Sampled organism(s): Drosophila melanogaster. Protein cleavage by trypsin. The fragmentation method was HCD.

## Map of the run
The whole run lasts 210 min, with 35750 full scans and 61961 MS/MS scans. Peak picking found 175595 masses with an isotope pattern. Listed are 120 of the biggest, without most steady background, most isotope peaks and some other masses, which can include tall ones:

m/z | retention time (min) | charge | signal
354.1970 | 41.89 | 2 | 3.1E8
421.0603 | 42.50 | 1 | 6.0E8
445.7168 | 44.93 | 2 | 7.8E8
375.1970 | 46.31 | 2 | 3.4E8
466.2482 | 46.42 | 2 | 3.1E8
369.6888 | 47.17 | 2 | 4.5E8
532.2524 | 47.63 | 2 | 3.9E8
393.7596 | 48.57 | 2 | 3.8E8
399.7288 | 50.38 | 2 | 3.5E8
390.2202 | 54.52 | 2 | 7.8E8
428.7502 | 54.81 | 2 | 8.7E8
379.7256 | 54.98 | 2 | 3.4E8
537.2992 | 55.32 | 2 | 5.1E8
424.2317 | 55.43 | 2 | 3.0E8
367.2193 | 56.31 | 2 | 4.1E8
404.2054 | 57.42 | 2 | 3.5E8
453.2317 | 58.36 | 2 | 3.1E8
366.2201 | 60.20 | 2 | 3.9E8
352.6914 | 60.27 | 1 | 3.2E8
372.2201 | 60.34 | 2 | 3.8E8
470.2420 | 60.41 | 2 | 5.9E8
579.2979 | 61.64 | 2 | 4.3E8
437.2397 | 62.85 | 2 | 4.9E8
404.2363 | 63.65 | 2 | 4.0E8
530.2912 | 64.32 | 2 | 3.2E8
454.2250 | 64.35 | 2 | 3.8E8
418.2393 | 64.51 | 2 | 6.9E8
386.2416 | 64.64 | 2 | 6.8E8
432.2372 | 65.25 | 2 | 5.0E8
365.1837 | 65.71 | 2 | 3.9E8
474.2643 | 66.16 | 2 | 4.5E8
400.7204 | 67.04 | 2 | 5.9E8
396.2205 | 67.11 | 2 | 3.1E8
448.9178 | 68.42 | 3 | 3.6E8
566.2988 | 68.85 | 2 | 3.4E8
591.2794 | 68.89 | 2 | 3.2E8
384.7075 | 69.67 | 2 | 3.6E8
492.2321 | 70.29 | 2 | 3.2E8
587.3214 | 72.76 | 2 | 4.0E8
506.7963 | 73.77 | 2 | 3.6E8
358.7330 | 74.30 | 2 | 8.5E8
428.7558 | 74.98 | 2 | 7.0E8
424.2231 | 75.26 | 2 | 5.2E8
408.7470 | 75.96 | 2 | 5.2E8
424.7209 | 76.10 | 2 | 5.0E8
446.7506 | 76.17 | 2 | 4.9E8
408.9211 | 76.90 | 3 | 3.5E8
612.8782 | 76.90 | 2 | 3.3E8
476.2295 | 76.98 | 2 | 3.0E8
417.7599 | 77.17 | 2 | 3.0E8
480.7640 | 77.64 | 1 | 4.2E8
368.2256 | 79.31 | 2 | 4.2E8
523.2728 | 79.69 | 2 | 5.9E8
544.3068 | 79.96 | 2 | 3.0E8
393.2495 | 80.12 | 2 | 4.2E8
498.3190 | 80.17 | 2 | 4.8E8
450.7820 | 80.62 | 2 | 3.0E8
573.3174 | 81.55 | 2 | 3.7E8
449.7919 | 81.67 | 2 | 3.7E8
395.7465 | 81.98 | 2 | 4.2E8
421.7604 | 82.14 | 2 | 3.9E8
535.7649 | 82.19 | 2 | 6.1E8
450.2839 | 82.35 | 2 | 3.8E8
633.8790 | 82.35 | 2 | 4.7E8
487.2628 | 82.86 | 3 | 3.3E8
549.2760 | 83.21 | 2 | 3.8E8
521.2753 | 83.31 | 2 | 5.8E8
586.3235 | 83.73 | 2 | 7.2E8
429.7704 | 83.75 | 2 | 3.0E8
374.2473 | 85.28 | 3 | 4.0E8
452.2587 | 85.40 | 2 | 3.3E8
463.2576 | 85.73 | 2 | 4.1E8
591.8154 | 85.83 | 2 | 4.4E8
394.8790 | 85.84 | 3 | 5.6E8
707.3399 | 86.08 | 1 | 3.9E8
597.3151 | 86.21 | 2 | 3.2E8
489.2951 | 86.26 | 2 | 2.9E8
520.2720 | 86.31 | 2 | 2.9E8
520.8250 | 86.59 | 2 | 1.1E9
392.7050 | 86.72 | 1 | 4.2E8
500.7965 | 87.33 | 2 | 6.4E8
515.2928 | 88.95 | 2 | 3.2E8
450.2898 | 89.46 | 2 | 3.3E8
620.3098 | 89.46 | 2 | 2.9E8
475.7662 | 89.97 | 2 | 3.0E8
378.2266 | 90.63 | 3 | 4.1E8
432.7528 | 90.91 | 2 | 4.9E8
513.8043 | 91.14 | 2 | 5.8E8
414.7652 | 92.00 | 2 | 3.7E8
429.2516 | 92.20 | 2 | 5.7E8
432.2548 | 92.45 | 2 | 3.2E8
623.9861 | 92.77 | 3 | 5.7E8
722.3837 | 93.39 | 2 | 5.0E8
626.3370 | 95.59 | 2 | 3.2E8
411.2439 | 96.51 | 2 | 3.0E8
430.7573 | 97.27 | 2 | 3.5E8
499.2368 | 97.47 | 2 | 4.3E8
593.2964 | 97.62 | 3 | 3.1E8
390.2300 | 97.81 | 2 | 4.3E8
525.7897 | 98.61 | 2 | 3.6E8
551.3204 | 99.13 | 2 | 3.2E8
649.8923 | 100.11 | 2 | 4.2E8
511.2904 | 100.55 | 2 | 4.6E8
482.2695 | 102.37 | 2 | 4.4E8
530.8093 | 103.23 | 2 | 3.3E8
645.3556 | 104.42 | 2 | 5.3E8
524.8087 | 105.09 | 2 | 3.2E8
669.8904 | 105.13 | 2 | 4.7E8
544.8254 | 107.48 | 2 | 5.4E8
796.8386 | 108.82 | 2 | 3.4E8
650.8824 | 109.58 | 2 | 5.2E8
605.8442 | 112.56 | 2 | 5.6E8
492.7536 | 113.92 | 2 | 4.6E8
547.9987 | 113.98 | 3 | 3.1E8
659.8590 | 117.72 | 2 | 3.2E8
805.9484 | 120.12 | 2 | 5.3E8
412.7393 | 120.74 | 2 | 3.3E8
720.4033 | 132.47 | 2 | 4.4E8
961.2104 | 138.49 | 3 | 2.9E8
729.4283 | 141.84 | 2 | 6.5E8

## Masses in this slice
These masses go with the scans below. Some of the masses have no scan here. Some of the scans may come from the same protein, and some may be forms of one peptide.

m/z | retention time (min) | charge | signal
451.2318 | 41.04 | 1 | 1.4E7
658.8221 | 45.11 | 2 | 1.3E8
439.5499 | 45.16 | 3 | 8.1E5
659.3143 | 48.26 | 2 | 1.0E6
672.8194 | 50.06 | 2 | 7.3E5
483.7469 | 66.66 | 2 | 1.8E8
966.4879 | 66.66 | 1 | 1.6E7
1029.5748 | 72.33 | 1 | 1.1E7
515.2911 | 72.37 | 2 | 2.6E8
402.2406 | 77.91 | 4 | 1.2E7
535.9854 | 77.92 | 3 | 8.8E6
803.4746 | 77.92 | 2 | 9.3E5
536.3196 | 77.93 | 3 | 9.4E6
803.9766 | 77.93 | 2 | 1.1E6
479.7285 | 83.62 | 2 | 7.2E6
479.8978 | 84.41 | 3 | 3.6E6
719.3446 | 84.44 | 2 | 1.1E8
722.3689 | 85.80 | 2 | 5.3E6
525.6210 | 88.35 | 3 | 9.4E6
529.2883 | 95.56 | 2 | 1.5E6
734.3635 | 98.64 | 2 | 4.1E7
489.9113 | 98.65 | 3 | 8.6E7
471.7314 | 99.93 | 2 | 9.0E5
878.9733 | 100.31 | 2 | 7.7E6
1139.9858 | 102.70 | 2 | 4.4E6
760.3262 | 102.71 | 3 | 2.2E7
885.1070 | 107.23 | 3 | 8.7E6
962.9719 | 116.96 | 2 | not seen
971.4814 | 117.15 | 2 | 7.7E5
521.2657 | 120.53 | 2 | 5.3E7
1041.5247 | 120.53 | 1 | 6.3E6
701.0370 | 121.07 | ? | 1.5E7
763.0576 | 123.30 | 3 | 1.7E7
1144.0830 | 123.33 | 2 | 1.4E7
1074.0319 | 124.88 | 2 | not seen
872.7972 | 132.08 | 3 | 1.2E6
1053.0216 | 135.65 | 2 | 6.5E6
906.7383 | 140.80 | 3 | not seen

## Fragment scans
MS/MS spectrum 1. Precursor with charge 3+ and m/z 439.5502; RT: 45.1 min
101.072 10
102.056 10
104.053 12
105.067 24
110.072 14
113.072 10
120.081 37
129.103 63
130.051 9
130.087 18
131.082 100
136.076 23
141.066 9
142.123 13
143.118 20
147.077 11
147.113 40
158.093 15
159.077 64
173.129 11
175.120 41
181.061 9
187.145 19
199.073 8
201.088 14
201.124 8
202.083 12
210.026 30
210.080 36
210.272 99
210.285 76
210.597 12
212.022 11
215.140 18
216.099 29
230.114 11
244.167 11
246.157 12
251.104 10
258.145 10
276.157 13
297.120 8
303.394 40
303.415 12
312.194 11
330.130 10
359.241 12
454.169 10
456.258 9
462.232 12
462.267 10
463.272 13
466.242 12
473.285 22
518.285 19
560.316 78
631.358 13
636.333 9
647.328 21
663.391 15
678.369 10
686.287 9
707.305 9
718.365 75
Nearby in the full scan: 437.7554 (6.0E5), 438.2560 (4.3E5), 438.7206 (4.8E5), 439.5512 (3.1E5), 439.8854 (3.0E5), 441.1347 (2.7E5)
Annotated peaks:
ion	m/z
y1 +R	175.120
y2 +A	246.157
y3 +L	359.241
y4 +N	473.285
y5 +S	560.316
y6 +A	631.358
b2 +SQ	216.099
b8	686.287
y1-17	158.093
y4-17	456.258
b2-17	199.073
Q immonium	101.072
Peptide candidates:
* SQGGGANNASNLAR	99%

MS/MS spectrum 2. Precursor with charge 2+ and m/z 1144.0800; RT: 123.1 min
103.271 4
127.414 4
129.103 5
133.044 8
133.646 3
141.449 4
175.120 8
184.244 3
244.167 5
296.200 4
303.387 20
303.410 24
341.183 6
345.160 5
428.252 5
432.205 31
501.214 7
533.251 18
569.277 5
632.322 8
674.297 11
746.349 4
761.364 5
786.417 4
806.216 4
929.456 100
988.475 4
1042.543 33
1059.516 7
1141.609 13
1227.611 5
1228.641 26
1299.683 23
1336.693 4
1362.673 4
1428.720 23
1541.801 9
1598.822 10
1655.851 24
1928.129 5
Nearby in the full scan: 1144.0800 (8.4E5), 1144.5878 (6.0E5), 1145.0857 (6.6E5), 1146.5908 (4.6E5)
Annotated peaks:
ion	m/z
y1 +R	175.120
y3 +PC[Carbamidomethyl]	432.205
y4 +T	533.251
y5 +V	632.322
y6 +E	761.364
y8 +PA	929.456
y9 +L	1042.543
y10 +V	1141.609
y11 +S	1228.641
y12 +A	1299.683
y13 +E	1428.720
y14 +L	1541.801
y15 +G	1598.822
b3 +LAC[Carbamidomethyl]	345.160
b8	746.349
b10 +LE	988.475
b11 +A	1059.516
b17	1655.851
b5-18	501.214
b13-18	1227.611
C(cam) immonium	133.044
Peptide candidates:
* LAC[Carbamidomethyl]SSLGGLEASVLPAEVTPC[Carbamidomethyl]R	99%

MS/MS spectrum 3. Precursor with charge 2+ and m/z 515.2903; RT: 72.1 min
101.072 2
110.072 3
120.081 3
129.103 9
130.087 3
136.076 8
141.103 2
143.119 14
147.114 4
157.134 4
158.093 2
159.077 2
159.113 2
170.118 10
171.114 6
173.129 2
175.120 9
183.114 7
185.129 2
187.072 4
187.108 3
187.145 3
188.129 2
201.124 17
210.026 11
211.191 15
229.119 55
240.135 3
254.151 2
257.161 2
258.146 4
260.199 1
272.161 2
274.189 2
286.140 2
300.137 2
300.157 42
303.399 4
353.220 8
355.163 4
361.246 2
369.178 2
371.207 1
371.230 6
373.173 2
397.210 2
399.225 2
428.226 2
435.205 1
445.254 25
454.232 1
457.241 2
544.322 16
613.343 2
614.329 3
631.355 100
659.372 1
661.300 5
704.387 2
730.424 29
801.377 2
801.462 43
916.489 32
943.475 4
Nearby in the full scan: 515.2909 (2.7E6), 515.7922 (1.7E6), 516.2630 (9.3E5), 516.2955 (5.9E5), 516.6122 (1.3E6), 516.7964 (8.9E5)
Annotated peaks:
ion	m/z
y1 +R	175.120
y2 +V	274.189
y4 +GN	445.254
y5 +V	544.322
y6 +S	631.355
y7 +V	730.424
y8 +A	801.462
y9 +D	916.489
b2 +ID	229.119
b3 +A	300.157
b4 +V	399.225
y1-17	158.093
y2-17	257.161
y3-17	371.207
y4-17	428.226
y6-18	613.343
y6-17	614.329
a2	201.124
a3	272.161
DA-28 internal	159.077
VS-28 internal	159.113
DA internal	187.072
VS internal	187.108
DAV internal	286.140
DAVS internal	373.173
Peptide candidates:
* IDAVSVGNVR	99%
Looks chimeric with: GLSIPEC[Carbamidomethyl]QK, charge 2, m/z 516.27; its peaks: y1 147.114, b2 171.114, b3 258.146, b4 371.230, y3 435.205, y5 661.300

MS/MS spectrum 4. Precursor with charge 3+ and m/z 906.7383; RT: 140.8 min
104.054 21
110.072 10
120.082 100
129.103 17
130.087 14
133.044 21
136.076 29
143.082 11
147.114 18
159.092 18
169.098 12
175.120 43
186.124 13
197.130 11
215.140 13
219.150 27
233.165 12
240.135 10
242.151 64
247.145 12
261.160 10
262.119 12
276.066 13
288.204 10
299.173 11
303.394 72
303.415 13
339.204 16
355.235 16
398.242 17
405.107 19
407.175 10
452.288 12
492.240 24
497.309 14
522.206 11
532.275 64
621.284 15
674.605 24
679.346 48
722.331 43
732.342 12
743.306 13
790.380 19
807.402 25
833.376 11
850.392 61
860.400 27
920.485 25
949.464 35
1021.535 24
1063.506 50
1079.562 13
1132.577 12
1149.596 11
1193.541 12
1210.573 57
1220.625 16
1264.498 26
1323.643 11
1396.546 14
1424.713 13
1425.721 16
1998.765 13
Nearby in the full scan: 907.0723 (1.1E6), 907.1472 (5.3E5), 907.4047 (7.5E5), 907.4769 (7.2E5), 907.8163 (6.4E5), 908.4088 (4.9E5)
Annotated peaks:
ion	m/z
y1 +R	175.120
y3 +WM	492.240
y4 +E	621.284
y5 +T	722.331
y6 +Q	850.392
y7 +V	949.464
y8 +N	1063.506
y9 +F	1210.573
y10 +L	1323.643
b2 +FV	247.145
b3 +C[Carbamidomethyl]	407.175
b4 +D	522.206
b6 +PL	732.342
b7 +Q	860.400
b10 +C[Carbamidomethyl]ED	1264.498
y9-17	1193.541
a2	219.150
LF-28 internal	233.165
LQ internal	242.151
LF internal	261.160
FN internal	262.119
C[Carbamidomethyl]D internal	276.066
PLQ internal	339.204
C[Carbamidomethyl]ED internal	405.107
PLQC[Carbamidomethyl]ED internal	743.306
M immonium	104.054
F immonium	120.082
C(cam) immonium	133.044
W immonium	159.092
Peptide candidates:
* FVC[Carbamidomethyl]DPLQC[Carbamidomethyl]EDMLFNVQTEWMR	99%

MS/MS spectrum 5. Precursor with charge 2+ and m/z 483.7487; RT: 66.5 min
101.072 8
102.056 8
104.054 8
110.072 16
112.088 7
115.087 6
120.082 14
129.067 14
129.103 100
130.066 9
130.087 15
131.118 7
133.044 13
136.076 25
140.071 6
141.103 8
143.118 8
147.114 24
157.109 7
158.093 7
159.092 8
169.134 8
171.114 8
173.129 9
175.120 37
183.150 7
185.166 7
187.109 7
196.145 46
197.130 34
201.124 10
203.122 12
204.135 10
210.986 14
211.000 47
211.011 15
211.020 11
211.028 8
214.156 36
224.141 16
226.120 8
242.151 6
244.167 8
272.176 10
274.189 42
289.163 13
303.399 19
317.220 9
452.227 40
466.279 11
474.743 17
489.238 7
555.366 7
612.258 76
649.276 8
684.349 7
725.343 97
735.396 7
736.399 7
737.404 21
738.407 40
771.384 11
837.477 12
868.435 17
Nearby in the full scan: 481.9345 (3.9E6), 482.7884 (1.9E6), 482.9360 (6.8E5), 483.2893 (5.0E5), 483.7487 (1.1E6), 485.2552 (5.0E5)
Annotated peaks:
ion	m/z
y1 +R	175.120
y2 +N	289.163
y3 +Y	452.227
y4 +C[Carbamidomethyl]	612.258
y5 +L	725.343
b2 +QI	242.151
y1-18	157.109
y1-17	158.093
b2-18	224.141
a1	101.072
a2	214.156
prec-18^2	474.743
R-17 immonium	112.088
C(cam) immonium	133.044
Y immonium	136.076
Peptide candidates:
* QILC[Carbamidomethyl]YNR	99%

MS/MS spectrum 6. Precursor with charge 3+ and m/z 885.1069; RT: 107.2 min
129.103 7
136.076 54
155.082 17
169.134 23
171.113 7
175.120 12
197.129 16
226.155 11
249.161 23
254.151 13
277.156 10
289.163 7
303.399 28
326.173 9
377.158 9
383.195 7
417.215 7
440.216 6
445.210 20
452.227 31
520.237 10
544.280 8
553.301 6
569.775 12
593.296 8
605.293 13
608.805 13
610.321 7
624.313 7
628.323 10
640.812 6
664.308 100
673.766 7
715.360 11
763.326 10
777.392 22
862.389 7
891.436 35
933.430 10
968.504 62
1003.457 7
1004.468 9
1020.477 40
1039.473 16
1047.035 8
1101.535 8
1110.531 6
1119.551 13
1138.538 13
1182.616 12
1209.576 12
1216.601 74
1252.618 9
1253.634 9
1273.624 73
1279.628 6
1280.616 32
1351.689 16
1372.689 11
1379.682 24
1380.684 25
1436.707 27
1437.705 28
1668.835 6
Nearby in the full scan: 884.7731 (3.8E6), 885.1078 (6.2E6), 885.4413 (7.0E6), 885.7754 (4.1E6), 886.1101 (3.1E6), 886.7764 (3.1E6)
Annotated peaks:
ion	m/z
y1 +R	175.120
y2 +N	289.163
y3 +Y	452.227
y5 +PD	664.308
y6 +L	777.392
y7 +N	891.436
y8 +E	1020.477
y9 +V	1119.551
y10 +P	1216.601
y10^2	608.805
y11 +G	1273.624
y12 +V	1372.689
b2 +YI	277.156
b3 +Y	440.216
b8	1039.473
b8^2	520.237
b9 +V	1138.538
b9^2	569.775
b10 +A	1209.576
b10^2	605.293
b11 +A	1280.616
b11^2	640.812
b12 +V	1379.682
b13 +G	1436.707
y8-17	1003.457
y9-18	1101.535
a2	249.161
a11	1252.618
a12	1351.689
GP internal	155.082
PV-28 internal	169.134
AV internal	171.113
PV internal	197.129
VGP internal	254.151
PVE internal	326.173
GPVE internal	383.195
PVENL internal	553.301
Y immonium	136.076
y8-17 isotope	1004.468
b12 isotope	1380.684
b13 isotope	1437.705
Peptide candidates:
* YIYDRC[Carbamidomethyl]PAVAAVGPVENLPDYNR at M+1	99%

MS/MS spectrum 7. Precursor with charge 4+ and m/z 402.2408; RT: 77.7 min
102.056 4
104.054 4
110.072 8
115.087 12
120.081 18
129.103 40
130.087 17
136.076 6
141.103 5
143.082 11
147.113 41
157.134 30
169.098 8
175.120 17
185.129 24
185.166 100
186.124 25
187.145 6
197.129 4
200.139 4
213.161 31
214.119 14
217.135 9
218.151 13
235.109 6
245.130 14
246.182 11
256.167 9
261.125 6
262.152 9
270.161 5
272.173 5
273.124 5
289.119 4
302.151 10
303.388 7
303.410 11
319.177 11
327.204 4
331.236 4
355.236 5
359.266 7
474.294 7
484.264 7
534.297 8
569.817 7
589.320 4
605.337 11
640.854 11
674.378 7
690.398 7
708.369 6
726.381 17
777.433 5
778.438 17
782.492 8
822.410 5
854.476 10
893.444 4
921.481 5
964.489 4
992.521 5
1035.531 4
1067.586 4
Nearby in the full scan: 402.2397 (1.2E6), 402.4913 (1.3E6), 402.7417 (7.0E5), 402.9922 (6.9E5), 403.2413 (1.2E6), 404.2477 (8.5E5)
Annotated peaks:
ion	m/z
y1 +K	147.113
y2 +V	246.182
y3 +L	359.266
y4 +D	474.294
y5 +D	589.320
y6 +H	726.381
y7 +K	854.476
y10 +GGV	1067.586
y10^2	534.297
y11^2 +A	569.817
y12^2 +A	605.337
y13^2 +A	640.854
b2 +IV	213.161
y1-18	129.103
y1-17	130.087
y6-18	708.369
a2	185.166
AA-28 internal	115.087
AA internal	143.082
LA-28 internal	157.134
LA internal	185.129
AAA internal	214.119
LAA internal	256.167
LAAA internal	327.204
VLAA internal	355.236
H immonium	110.072
Peptide candidates:
* IVLAAAGGVKHDDLVK	99%

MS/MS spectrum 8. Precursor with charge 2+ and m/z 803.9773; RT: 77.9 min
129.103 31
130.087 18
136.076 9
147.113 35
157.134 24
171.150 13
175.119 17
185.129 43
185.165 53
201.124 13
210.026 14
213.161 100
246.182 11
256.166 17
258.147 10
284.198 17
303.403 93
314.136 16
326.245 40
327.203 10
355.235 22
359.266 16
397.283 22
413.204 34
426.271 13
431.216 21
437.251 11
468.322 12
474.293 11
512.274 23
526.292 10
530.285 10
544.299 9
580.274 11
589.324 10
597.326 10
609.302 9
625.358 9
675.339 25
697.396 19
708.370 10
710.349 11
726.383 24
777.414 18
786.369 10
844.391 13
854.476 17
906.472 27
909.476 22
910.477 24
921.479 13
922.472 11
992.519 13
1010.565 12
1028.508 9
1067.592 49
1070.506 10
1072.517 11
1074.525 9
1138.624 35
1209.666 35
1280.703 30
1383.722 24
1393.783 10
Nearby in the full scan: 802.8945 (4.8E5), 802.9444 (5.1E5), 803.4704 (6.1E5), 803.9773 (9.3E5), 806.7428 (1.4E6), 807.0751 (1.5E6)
Annotated peaks:
ion	m/z
y1 +K	147.113
y2 +V	246.182
y3 +L	359.266
y4 +D	474.293
y5 +D	589.324
y6 +H	726.383
y7 +K	854.476
y9 +GV	1010.565
y10 +G	1067.592
y11 +A	1138.624
y12 +A	1209.666
y13 +A	1280.703
y14 +L	1393.783
y14^2	697.396
b2 +IV	213.161
b3 +L	326.245
b4 +A	397.283
b5 +A	468.322
y1-18	129.103
y1-17	130.087
y6-18	708.370
a2	185.165
LA-28 internal	157.134
LA internal	185.129
LAA internal	256.166
VLA internal	284.198
LAAA internal	327.203
VLAA internal	355.235
Peptide candidates:
* IVLAAAGGVKHDDLVK at M+1	99%

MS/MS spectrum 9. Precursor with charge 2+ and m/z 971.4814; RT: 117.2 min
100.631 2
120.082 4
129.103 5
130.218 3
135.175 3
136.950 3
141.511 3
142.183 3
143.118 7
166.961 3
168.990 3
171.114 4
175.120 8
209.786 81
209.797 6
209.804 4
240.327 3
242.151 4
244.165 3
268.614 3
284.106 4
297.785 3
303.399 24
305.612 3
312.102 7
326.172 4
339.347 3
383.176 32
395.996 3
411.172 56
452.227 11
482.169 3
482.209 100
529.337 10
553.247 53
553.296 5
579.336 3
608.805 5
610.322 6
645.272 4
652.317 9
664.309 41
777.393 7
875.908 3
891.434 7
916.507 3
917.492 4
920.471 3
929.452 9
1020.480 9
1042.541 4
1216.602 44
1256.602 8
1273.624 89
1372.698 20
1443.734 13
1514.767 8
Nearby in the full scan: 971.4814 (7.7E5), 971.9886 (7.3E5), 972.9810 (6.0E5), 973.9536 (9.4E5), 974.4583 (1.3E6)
Annotated peaks:
ion	m/z
y1 +R	175.120
y3 +YN	452.227
y5 +PD	664.309
y6 +L	777.393
y7 +N	891.434
y8 +E	1020.480
y10 +PV	1216.602
y10^2	608.805
y11 +G	1273.624
y12 +V	1372.698
y13 +A	1443.734
y14 +A	1514.767
y11-17	1256.602
AVA internal	242.151
PVE internal	326.172
Peptide candidates:
* C[Carbamidomethyl]PAVAAVGPVENLPDYNR	99%

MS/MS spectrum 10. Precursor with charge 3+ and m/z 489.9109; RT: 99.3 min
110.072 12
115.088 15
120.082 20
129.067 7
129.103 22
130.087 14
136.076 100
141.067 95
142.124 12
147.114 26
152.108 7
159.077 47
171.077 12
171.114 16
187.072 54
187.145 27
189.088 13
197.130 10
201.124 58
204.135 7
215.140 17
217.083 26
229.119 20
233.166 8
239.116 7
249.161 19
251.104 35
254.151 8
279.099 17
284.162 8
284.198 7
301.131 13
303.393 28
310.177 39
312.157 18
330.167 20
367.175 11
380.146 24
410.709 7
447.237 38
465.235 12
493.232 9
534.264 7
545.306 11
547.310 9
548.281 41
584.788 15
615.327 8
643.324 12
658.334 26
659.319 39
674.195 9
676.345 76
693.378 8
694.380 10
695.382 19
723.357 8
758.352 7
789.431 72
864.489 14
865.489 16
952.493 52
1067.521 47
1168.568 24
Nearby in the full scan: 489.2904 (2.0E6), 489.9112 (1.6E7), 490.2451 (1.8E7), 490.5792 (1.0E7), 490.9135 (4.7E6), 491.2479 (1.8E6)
Annotated peaks:
ion	m/z
y1 +K	147.114
y2 +Y	310.177
y3 +H	447.237
y4 +T	548.281
y5 +Q	676.345
y6 +I	789.431
y7 +Y	952.493
y8 +D	1067.521
y8^2	534.264
y9 +T	1168.568
y9^2	584.788
b2 +AD	187.072
y1-18	129.103
y1-17	130.087
y5-18	658.334
y5-17	659.319
a2	159.077
LT-28 internal	187.145
TD-28 internal	189.088
LT-18 internal	197.130
DL-28 internal	201.124
LT internal	215.140
TD internal	217.083
DL internal	229.119
TH internal	239.116
DY-28 internal	251.104
DY internal	279.099
HY internal	301.131
DLT-18 internal	312.157
DLT internal	330.167
QTH internal	367.175
TDY internal	380.146
LTDY internal	493.232
H immonium	110.072
Y immonium	136.076
Peptide candidates:
* ADLTDYIQTHYK	99%

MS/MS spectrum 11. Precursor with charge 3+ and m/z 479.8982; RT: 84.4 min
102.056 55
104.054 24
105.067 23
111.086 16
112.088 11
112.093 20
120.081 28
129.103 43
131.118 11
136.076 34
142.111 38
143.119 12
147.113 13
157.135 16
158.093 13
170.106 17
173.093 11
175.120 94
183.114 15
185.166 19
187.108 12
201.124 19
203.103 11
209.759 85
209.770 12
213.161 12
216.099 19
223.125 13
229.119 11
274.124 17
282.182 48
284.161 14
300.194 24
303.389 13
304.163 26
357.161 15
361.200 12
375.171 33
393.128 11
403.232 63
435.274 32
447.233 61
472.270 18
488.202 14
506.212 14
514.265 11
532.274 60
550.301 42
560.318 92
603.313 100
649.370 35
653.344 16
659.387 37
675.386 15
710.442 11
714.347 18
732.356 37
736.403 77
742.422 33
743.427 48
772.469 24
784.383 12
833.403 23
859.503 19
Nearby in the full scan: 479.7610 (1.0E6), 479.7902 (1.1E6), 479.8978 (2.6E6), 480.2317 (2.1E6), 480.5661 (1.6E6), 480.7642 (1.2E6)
Annotated peaks:
ion	m/z
y1 +R	175.120
y2 +E	304.163
y3 +V	403.232
y4 +E	532.274
y5 +A	603.313
y6 +E	732.356
y7 +T	833.403
b2 +LC[Carbamidomethyl]	274.124
b3 +T	375.171
b4 +M	506.212
y1-17	158.093
y4-18	514.265
y6-18	714.347
b3-18	357.161
b4-18	488.202
C[Carbamidomethyl]TM internal	393.128
E immonium	102.056
M immonium	104.054
R-17 immonium	112.088
Peptide candidates:
* LC[Carbamidomethyl]TMVTEAEVER	99%

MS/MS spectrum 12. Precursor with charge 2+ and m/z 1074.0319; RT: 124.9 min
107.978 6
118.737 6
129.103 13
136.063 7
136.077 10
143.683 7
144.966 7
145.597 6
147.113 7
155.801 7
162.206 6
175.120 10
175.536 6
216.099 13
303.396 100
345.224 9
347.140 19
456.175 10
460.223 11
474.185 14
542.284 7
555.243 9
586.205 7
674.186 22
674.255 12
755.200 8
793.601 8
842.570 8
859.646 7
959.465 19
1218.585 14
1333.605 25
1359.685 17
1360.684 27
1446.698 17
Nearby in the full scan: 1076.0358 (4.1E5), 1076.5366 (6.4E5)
Annotated peaks:
ion	m/z
y1 +R	175.120
y3 +IG	345.224
y8	959.465
y11 +GTT	1218.585
y12 +D	1333.605
y13 +L	1446.698
b2 +TN	216.099
b3 +M	347.140
b4 +L	460.223
Peptide candidates:
* TNMLLQLDGTTPIC[Carbamidomethyl]EDIGR	99%

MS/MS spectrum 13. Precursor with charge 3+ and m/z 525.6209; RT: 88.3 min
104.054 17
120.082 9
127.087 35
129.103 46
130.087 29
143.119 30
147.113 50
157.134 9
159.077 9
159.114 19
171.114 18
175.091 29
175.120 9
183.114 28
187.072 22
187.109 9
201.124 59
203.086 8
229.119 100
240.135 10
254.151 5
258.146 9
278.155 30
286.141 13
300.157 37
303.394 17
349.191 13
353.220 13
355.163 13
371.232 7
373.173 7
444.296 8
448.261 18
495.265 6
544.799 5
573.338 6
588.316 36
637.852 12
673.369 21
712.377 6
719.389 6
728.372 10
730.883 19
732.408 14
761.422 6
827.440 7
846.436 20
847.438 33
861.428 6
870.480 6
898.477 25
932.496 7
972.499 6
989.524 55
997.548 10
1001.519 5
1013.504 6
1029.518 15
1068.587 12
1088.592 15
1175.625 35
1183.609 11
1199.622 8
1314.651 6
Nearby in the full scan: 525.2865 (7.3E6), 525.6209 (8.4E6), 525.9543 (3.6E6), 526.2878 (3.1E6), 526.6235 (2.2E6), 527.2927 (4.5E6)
Annotated peaks:
ion	m/z
y1 +K	147.113
y2 +M	278.155
y3 +A	349.191
y4 +V	448.261
y6 +RD	719.389
y8 +NV	932.496
y9 +G	989.524
y9^2	495.265
y10 +V	1088.592
y10^2	544.799
y11 +S	1175.625
y11^2	588.316
y12^2 +V	637.852
y13^2 +A	673.369
y14^2 +D	730.883
b2 +ID	229.119
b3 +A	300.157
y1-18	129.103
y1-17	130.087
y9-17	972.499
a2	201.124
AV-28 internal	143.119
DA-28 internal	159.077
VS-28 internal	159.114
AV internal	171.114
AM-28 internal	175.091
DA internal	187.072
VS internal	187.109
AM internal	203.086
AVS-18 internal	240.135
AVS internal	258.146
DAV internal	286.141
DAVS internal	373.173
M immonium	104.054
Peptide candidates:
* IDAVSVGNVRDVAMK at M+1	99%

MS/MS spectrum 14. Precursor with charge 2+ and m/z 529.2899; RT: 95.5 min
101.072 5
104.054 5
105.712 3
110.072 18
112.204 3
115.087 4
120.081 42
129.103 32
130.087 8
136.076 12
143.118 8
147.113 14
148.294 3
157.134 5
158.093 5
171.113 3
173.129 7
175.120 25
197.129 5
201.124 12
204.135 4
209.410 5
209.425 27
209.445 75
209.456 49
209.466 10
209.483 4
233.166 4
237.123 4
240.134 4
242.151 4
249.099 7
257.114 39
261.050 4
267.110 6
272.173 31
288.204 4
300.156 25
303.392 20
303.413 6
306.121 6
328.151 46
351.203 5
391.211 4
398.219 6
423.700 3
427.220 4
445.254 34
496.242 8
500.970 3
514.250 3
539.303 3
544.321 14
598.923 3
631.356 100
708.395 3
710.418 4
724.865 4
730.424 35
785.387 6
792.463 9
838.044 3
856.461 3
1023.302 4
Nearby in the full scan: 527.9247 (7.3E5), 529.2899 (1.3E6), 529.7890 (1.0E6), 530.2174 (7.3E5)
Relative to scan 3, this peptide measures about 28.00 Da heavier. Recurring here: that scan's y1, y4, y5, y6 and y7. Shifted by that mass: scan 3's b2 to 257.114, b3 to 328.151, b4 to 427.220.
Annotated peaks:
ion	m/z
y1 +R	175.120
y4 +GNV	445.254
y5 +V	544.321
y6 +S	631.356
y7 +V	730.424
b2 +[Formyl]-ID	257.114
b3 +A	328.151
b4 +V	427.220
b5 +S	514.250
y1-17	158.093
b5-18	496.242
a3	300.156
Peptide candidates:
* [Formyl]-IDAVSVGNVR	90%

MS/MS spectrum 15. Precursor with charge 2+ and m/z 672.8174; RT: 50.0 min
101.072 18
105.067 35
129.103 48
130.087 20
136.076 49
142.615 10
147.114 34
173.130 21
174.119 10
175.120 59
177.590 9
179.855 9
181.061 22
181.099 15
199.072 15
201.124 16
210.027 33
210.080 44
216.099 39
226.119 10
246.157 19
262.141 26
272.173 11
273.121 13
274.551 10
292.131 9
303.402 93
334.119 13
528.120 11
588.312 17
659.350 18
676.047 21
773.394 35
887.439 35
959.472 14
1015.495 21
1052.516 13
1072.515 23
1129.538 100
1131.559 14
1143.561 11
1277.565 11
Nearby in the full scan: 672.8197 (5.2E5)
Against scan 1, this peptide measures about 27.99 Da heavier. The peaks in common include that scan's b2, y1 and y2. Moved by the same mass: scan 1's y5 to 588.312, y6 to 659.350.
Annotated peaks:
ion	m/z
y1 +R	175.120
y2 +A	246.157
y5 +S[Formyl]NL	588.312
y6 +A	659.350
y7 +N	773.394
y8 +N	887.439
y10 +GA	1015.495
y11 +G	1072.515
y12 +G	1129.538
b2 +SQ	216.099
b3 +G	273.121
b2-17	199.072
Q immonium	101.072
Peptide candidates:
* SQGGGANNAS[Formyl]NLAR	85%

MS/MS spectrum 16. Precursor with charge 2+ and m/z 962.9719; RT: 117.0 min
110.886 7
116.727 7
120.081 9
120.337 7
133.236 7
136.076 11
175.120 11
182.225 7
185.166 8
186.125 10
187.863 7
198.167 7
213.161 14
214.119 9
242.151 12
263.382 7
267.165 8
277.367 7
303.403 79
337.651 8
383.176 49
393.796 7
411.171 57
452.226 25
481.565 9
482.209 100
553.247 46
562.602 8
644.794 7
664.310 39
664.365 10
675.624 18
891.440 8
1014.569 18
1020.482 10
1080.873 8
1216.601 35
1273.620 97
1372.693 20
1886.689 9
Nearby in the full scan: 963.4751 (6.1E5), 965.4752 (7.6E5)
Compared with scan 9, the neutral mass is about 17.02 Da lighter. Recurring here: scan 9's y1, y3, y5, y7, y8, y10, y11 and y12.
Annotated peaks:
ion	m/z
y1 +R	175.120
y3 +YN	452.226
y5 +PD	664.310
y7 +NL	891.440
y8 +E	1020.482
y10 +PV	1216.601
y11 +G	1273.620
y12 +V	1372.693
b4	411.171
b5 +A	482.209
b6 +A	553.247
a4	383.176
AVA internal	242.151
Y immonium	136.076
Peptide candidates:
* C[Pyro-carbamidomethyl]PAVAAVGPVENLPDYNR	70%

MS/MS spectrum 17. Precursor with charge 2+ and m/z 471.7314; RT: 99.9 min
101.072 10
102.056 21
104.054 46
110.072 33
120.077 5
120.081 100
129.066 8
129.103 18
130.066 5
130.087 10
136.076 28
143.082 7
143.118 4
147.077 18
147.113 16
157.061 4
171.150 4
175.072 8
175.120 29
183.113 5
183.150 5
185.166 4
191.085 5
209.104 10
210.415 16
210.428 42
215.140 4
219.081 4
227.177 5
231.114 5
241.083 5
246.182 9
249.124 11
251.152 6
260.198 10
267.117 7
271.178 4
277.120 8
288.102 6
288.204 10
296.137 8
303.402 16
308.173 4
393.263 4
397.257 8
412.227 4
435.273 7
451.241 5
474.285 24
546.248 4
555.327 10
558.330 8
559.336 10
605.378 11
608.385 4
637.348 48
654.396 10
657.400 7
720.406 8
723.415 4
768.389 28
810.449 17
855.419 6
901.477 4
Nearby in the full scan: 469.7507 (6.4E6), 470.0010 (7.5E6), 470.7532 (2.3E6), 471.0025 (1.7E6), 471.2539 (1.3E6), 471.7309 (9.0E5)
Annotated peaks:
ion	m/z
y1 +R	175.120
y2 +L	288.204
y3 +W	474.285
y4 +Y	637.348
y5 +M	768.389
y6 +S	855.419
b2 +SS	175.072
y2-17	271.178
b2-18	157.061
b3-18	288.102
a2	147.077
M immonium	104.054
Y immonium	136.076
Peptide candidates:
* SSMYWLR	99%

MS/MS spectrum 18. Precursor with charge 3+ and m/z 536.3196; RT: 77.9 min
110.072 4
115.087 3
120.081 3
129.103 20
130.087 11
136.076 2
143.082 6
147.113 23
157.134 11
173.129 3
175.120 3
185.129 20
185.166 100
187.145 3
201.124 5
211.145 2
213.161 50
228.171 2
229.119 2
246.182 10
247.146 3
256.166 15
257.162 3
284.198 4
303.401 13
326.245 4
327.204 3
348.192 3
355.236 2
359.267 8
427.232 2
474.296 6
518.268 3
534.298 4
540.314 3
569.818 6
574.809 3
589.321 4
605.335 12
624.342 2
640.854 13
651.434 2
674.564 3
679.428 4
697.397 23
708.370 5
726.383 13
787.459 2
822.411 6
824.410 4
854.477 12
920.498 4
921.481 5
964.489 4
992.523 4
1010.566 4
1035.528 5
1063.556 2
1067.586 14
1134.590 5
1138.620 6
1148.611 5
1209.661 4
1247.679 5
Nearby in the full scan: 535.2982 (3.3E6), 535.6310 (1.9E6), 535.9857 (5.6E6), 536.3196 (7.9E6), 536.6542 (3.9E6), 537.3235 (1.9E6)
Annotated peaks:
ion	m/z
y1 +K	147.113
y2 +V	246.182
y3 +L	359.267
y4 +D	474.296
y5 +D	589.321
y6 +H	726.383
y7 +K	854.477
y9 +GV	1010.566
y10 +G	1067.586
y10^2	534.298
y11 +A	1138.620
y11^2	569.818
y12 +A	1209.661
y12^2	605.335
y13^2 +A	640.854
y14^2 +L	697.397
b2 +IV	213.161
b3 +L	326.245
b13	1247.679
b13^2	624.342
y1-18	129.103
y1-17	130.087
y2-18	228.171
y6-18	708.370
a2	185.166
AA-28 internal	115.087
AA internal	143.082
LA-28 internal	157.134
LA internal	185.129
DL-28 internal	201.124
DL internal	229.119
LAA internal	256.166
VLA internal	284.198
LAAA internal	327.204
VLAA internal	355.236
H immonium	110.072
Peptide candidates:
* IVLAAAGGVKHDDLVK at M+1	99%

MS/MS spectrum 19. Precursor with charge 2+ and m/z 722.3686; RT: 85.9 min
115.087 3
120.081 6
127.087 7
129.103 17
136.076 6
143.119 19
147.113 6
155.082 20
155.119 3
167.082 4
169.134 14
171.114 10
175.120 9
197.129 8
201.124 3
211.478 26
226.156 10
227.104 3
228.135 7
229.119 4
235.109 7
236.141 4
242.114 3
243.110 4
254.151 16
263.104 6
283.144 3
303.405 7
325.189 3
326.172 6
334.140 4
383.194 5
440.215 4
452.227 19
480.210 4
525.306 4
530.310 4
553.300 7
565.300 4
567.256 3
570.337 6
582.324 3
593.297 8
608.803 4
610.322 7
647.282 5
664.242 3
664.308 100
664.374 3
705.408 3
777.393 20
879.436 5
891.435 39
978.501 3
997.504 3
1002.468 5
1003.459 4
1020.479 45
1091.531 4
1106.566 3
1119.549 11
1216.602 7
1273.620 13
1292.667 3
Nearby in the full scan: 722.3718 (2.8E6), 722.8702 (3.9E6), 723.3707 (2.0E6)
Compared with scan 9, the neutral mass is about 498.23 Da lighter. Shared peaks include that scan's y3, y5, y6, y7, y8, y10, y10^2 and y11.
Annotated peaks:
ion	m/z
y1 +R	175.120
y3 +YN	452.227
y4 +D	567.256
y5 +P	664.308
y6 +L	777.393
y7 +N	891.435
y8 +E	1020.479
y9 +V	1119.549
y10 +P	1216.602
y10^2	608.803
y11 +G	1273.620
b2 +AV	171.114
b3 +G	228.135
b4 +P	325.189
b6 +VE	553.300
y5-17	647.282
y8-18	1002.468
y8-17	1003.459
a2	143.119
a6	525.306
GP-28 internal	127.087
GP internal	155.082
PV-28 internal	169.134
PV internal	197.129
VE-28 internal	201.124
VE internal	229.119
VGP internal	254.151
PVE internal	326.172
GPVE internal	383.194
PVEN internal	440.215
Y immonium	136.076
Peptide candidates:
* AVGPVENLPDYNR	99%

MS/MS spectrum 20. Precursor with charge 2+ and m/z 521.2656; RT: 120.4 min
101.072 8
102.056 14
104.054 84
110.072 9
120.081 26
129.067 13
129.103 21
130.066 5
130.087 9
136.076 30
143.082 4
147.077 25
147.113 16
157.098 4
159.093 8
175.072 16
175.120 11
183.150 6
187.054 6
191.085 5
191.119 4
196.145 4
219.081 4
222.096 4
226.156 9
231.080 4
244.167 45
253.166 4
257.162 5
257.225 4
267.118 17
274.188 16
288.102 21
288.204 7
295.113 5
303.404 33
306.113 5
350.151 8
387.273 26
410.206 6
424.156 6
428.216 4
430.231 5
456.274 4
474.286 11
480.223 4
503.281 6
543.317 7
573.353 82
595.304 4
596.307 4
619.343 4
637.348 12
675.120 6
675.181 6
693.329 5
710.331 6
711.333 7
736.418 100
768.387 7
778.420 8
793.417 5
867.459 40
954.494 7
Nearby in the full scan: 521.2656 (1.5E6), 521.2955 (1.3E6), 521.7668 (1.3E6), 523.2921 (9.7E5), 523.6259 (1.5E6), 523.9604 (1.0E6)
Compared with scan 17, the neutral mass is about 99.07 Da heavier. Recurring here: scan 17's b2. Moved by the same mass: scan 17's y1 to 274.188 (y2 here), y2 to 387.273 (y3 here), y3 to 573.353 (y4 here), y4 to 736.418 (y5 here), y5 to 867.459 (y6 here).
Annotated peaks:
ion	m/z
y2 +RV	274.188
y3 +L	387.273
y4 +W	573.353
y5 +Y	736.418
y6 +M	867.459
y7 +S	954.494
b2 +SS	175.072
b3 +M	306.113
y2-17	257.162
b3-18	288.102
a2	147.077
SM-28 internal	191.085
SM internal	219.081
MY-28 internal	267.118
MY internal	295.113
YW internal	350.151
WLR internal	456.274
YWLR internal	619.343
M immonium	104.054
Y immonium	136.076
W immonium	159.093
Peptide candidates:
* SSMYWLRV	99%

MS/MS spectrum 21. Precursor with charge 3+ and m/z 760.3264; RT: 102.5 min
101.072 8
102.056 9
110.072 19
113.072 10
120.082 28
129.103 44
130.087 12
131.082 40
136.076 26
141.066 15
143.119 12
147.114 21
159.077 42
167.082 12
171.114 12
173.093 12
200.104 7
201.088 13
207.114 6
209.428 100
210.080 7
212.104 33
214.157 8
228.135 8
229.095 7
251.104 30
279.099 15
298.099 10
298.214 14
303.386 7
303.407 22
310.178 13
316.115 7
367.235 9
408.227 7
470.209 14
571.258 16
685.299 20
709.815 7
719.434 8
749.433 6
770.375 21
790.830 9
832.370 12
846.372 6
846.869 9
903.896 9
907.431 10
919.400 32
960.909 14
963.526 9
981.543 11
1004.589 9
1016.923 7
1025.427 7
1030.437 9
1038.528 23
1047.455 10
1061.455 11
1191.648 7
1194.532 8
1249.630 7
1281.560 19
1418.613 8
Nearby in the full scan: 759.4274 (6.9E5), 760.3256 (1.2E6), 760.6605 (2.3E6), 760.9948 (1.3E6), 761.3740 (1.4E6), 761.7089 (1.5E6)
Annotated peaks:
ion	m/z
y1 +K	147.114
y2 +Y	310.178
y3 +C[Carbamidomethyl]	470.209
y4 +T	571.258
y5 +N	685.299
y6 +F	832.370
y7 +S	919.400
y8 +Q	1047.455
y9 +F	1194.532
y10 +S	1281.560
y11 +H	1418.613
y11^2	709.815
y13^2 +LC[Carbamidomethyl]	846.372
y15^2 +DN	960.909
y16^2 +E	1025.427
b2 +AS	159.077
y1-18	129.103
y1-17	130.087
y8-17	1030.437
y16-17^2	1016.923
b2-18	141.066
b3-18	212.104
a2	131.082
AE-28 internal	173.093
AE internal	201.088
NL internal	228.135
C[Carbamidomethyl]H internal	298.099
AED internal	316.115
Q immonium	101.072
E immonium	102.056
H immonium	110.072
F immonium	120.082
Y immonium	136.076
y13^2 isotope	846.869
Peptide candidates:
* ASAEDNLC[Carbamidomethyl]HSFQSFNTC[Carbamidomethyl]YK	99%

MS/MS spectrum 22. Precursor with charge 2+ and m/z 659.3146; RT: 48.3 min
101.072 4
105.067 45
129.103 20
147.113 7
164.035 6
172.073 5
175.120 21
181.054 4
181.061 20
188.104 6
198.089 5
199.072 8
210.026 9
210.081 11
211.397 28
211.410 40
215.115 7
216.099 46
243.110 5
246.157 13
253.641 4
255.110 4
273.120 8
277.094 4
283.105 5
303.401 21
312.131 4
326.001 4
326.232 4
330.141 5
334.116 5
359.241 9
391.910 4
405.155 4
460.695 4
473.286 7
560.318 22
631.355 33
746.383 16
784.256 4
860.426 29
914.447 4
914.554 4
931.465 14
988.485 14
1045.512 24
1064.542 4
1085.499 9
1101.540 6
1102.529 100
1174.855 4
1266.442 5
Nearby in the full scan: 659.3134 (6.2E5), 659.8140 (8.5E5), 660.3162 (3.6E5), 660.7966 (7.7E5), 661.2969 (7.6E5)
Against scan 1, the neutral mass is about 0.99 Da heavier. Recurring here: that scan's b2, y1, y2, y3, y4, y5 and y6.
Annotated peaks:
ion	m/z
y1 +R	175.120
y2 +A	246.157
y3 +L	359.241
y4 +N	473.286
y5 +S	560.318
y6 +A	631.355
y7 +N[Deamidated]	746.383
y8 +N	860.426
y9 +A	931.465
y10 +G	988.485
y11 +G	1045.512
y12 +G	1102.529
b2 +SQ	216.099
b3 +G	273.120
b4 +G	330.141
y12-17	1085.499
b2-18	198.089
b2-17	199.072
b3-18	255.110
b4-18	312.131
a2	188.104
GGG internal	172.073
QGG internal	243.110
Q immonium	101.072
Peptide candidates:
* SQGGGANN[Deamidated]ASNLAR	98%

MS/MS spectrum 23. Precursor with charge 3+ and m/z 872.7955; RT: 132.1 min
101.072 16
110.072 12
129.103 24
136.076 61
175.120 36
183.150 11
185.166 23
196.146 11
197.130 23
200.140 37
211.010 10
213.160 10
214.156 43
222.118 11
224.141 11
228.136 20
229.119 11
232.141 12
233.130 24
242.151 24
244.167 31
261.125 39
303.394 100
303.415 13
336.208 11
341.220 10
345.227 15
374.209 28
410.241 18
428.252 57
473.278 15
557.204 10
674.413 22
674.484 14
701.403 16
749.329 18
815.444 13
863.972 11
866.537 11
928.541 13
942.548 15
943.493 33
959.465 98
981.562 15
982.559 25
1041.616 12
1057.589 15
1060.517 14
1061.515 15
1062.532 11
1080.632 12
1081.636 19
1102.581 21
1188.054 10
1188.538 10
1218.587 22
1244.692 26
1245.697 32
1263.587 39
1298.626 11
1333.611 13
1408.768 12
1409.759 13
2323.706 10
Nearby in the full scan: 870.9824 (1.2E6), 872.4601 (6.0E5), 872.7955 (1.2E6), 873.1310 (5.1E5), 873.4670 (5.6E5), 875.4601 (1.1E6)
Annotated peaks:
ion	m/z
y1 +R	175.120
y2 +G	232.141
y3 +I	345.227
y6 +C[Carbamidomethyl]ED	749.329
y8 +PI	959.465
y9 +T	1060.517
y11 +GT	1218.587
y12 +D	1333.611
b2 +NL	228.136
b3 +L	341.220
b7	815.444
b8 +L	928.541
b9 +L	1041.616
y4-17^2	222.118
a2	200.140
Q immonium	101.072
y9 isotope	1061.515
Peptide candidates:
* NLLKTNMLLQLDGTTPIC[Carbamidomethyl]EDIGR at M+1	98%

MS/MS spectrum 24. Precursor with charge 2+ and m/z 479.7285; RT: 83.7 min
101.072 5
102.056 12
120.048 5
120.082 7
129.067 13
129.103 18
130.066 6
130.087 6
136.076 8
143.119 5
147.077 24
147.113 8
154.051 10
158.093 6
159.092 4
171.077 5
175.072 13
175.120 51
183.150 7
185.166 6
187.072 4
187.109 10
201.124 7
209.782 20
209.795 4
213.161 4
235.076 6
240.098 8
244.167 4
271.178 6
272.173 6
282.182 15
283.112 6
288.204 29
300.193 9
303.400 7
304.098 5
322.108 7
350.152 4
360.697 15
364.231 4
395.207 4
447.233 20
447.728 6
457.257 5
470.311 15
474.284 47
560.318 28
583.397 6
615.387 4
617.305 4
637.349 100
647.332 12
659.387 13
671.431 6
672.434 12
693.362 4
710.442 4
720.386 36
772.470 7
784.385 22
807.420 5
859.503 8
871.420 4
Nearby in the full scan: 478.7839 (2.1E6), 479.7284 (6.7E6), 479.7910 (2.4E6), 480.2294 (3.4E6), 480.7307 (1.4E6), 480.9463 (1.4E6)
Compared with scan 17, the neutral mass is about 15.99 Da heavier. The peaks in common include scan 17's b2, y1, y2, y3 and y4. Moved by the same mass: scan 17's y5 to 784.385, y6 to 871.420.
Annotated peaks:
ion	m/z
y1 +R	175.120
y2 +L	288.204
y3 +W	474.284
y4 +Y	637.349
y5 +M[Oxidation]	784.385
y6 +S	871.420
b2 +SS	175.072
b3 +M[Oxidation]	322.108
y1-17	158.093
y2-17	271.178
y3-17	457.257
y5-64	720.386
y6-64	807.420
b3-18	304.098
a2	147.077
prec-64^2	447.728
SM[Oxidation] internal	235.076
YW internal	350.152
Y immonium	136.076
W immonium	159.092
Peptide candidates:
* SSM[Oxidation]YWLR	99%

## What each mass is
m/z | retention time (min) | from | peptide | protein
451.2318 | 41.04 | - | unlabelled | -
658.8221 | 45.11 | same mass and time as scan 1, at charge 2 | SQGGGANNASNLAR | UQCR-C1
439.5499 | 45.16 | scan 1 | SQGGGANNASNLAR | UQCR-C1
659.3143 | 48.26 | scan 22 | SQGGGANN[Deamidated]ASNLAR | UQCR-C1
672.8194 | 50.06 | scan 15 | SQGGGANNAS[Formyl]NLAR | UQCR-C1
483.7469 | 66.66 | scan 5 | QILC[Carbamidomethyl]YNR | UQCR-C1
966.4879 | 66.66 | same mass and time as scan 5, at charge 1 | QILC[Carbamidomethyl]YNR | UQCR-C1
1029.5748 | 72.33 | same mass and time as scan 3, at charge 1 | IDAVSVGNVR | UQCR-C1
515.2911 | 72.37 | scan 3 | IDAVSVGNVR | UQCR-C1
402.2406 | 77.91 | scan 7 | IVLAAAGGVKHDDLVK | UQCR-C1
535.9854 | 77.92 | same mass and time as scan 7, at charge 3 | IVLAAAGGVKHDDLVK | UQCR-C1
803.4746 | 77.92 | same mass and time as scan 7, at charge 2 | IVLAAAGGVKHDDLVK | UQCR-C1
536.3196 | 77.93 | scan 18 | IVLAAAGGVKHDDLVK at M+1 | UQCR-C1
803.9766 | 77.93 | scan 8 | IVLAAAGGVKHDDLVK at M+1 | UQCR-C1
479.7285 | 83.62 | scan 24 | SSM[Oxidation]YWLR | UQCR-C1
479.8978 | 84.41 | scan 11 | LC[Carbamidomethyl]TMVTEAEVER | UQCR-C1
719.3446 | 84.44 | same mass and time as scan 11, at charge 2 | LC[Carbamidomethyl]TMVTEAEVER | UQCR-C1
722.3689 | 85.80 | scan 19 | AVGPVENLPDYNR | UQCR-C1
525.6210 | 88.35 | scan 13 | IDAVSVGNVRDVAMK at M+1 | UQCR-C1
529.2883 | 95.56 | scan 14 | [Formyl]-IDAVSVGNVR | UQCR-C1
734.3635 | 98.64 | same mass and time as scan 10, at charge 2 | ADLTDYIQTHYK | UQCR-C1
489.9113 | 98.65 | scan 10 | ADLTDYIQTHYK | UQCR-C1
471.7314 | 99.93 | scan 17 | SSMYWLR | UQCR-C1
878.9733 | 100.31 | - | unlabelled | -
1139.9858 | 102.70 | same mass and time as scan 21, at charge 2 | ASAEDNLC[Carbamidomethyl]HSFQSFNTC[Carbamidomethyl]YK | UQCR-C1
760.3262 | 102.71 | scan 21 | ASAEDNLC[Carbamidomethyl]HSFQSFNTC[Carbamidomethyl]YK | UQCR-C1
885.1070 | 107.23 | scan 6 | YIYDRC[Carbamidomethyl]PAVAAVGPVENLPDYNR at M+1 | UQCR-C1
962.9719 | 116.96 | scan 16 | C[Pyro-carbamidomethyl]PAVAAVGPVENLPDYNR (uncertain) | UQCR-C1, if the peptide is right
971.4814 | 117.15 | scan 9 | C[Carbamidomethyl]PAVAAVGPVENLPDYNR | UQCR-C1
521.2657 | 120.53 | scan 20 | SSMYWLRV | UQCR-C1
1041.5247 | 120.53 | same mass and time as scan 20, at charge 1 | SSMYWLRV | UQCR-C1
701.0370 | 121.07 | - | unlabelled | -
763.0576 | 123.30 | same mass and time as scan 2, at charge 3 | LAC[Carbamidomethyl]SSLGGLEASVLPAEVTPC[Carbamidomethyl]R | UQCR-C1
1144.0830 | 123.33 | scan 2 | LAC[Carbamidomethyl]SSLGGLEASVLPAEVTPC[Carbamidomethyl]R | UQCR-C1
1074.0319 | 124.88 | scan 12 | TNMLLQLDGTTPIC[Carbamidomethyl]EDIGR | UQCR-C1
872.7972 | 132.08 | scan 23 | NLLKTNMLLQLDGTTPIC[Carbamidomethyl]EDIGR at M+1 | UQCR-C1
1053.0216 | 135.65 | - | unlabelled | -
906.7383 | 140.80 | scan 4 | FVC[Carbamidomethyl]DPLQC[Carbamidomethyl]EDMLFNVQTEWMR | UQCR-C1

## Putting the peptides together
- Scans 1, 2, 3, 4, 5, 6, 7, 8, 9, 10, 11, 12, 13, 14, 15, 17, 18, 19, 20, 21, 22, 23 and 24: 17 peptides of Mitochondrial-processing peptidase subunit beta (UQCR-C1, Q9VFF0). These scans cover residues 207-218, 222-259, 307-339, 348-380, 383-412, 423-460 and 463-470 of its 470 residues. Scan 16 may belong here too.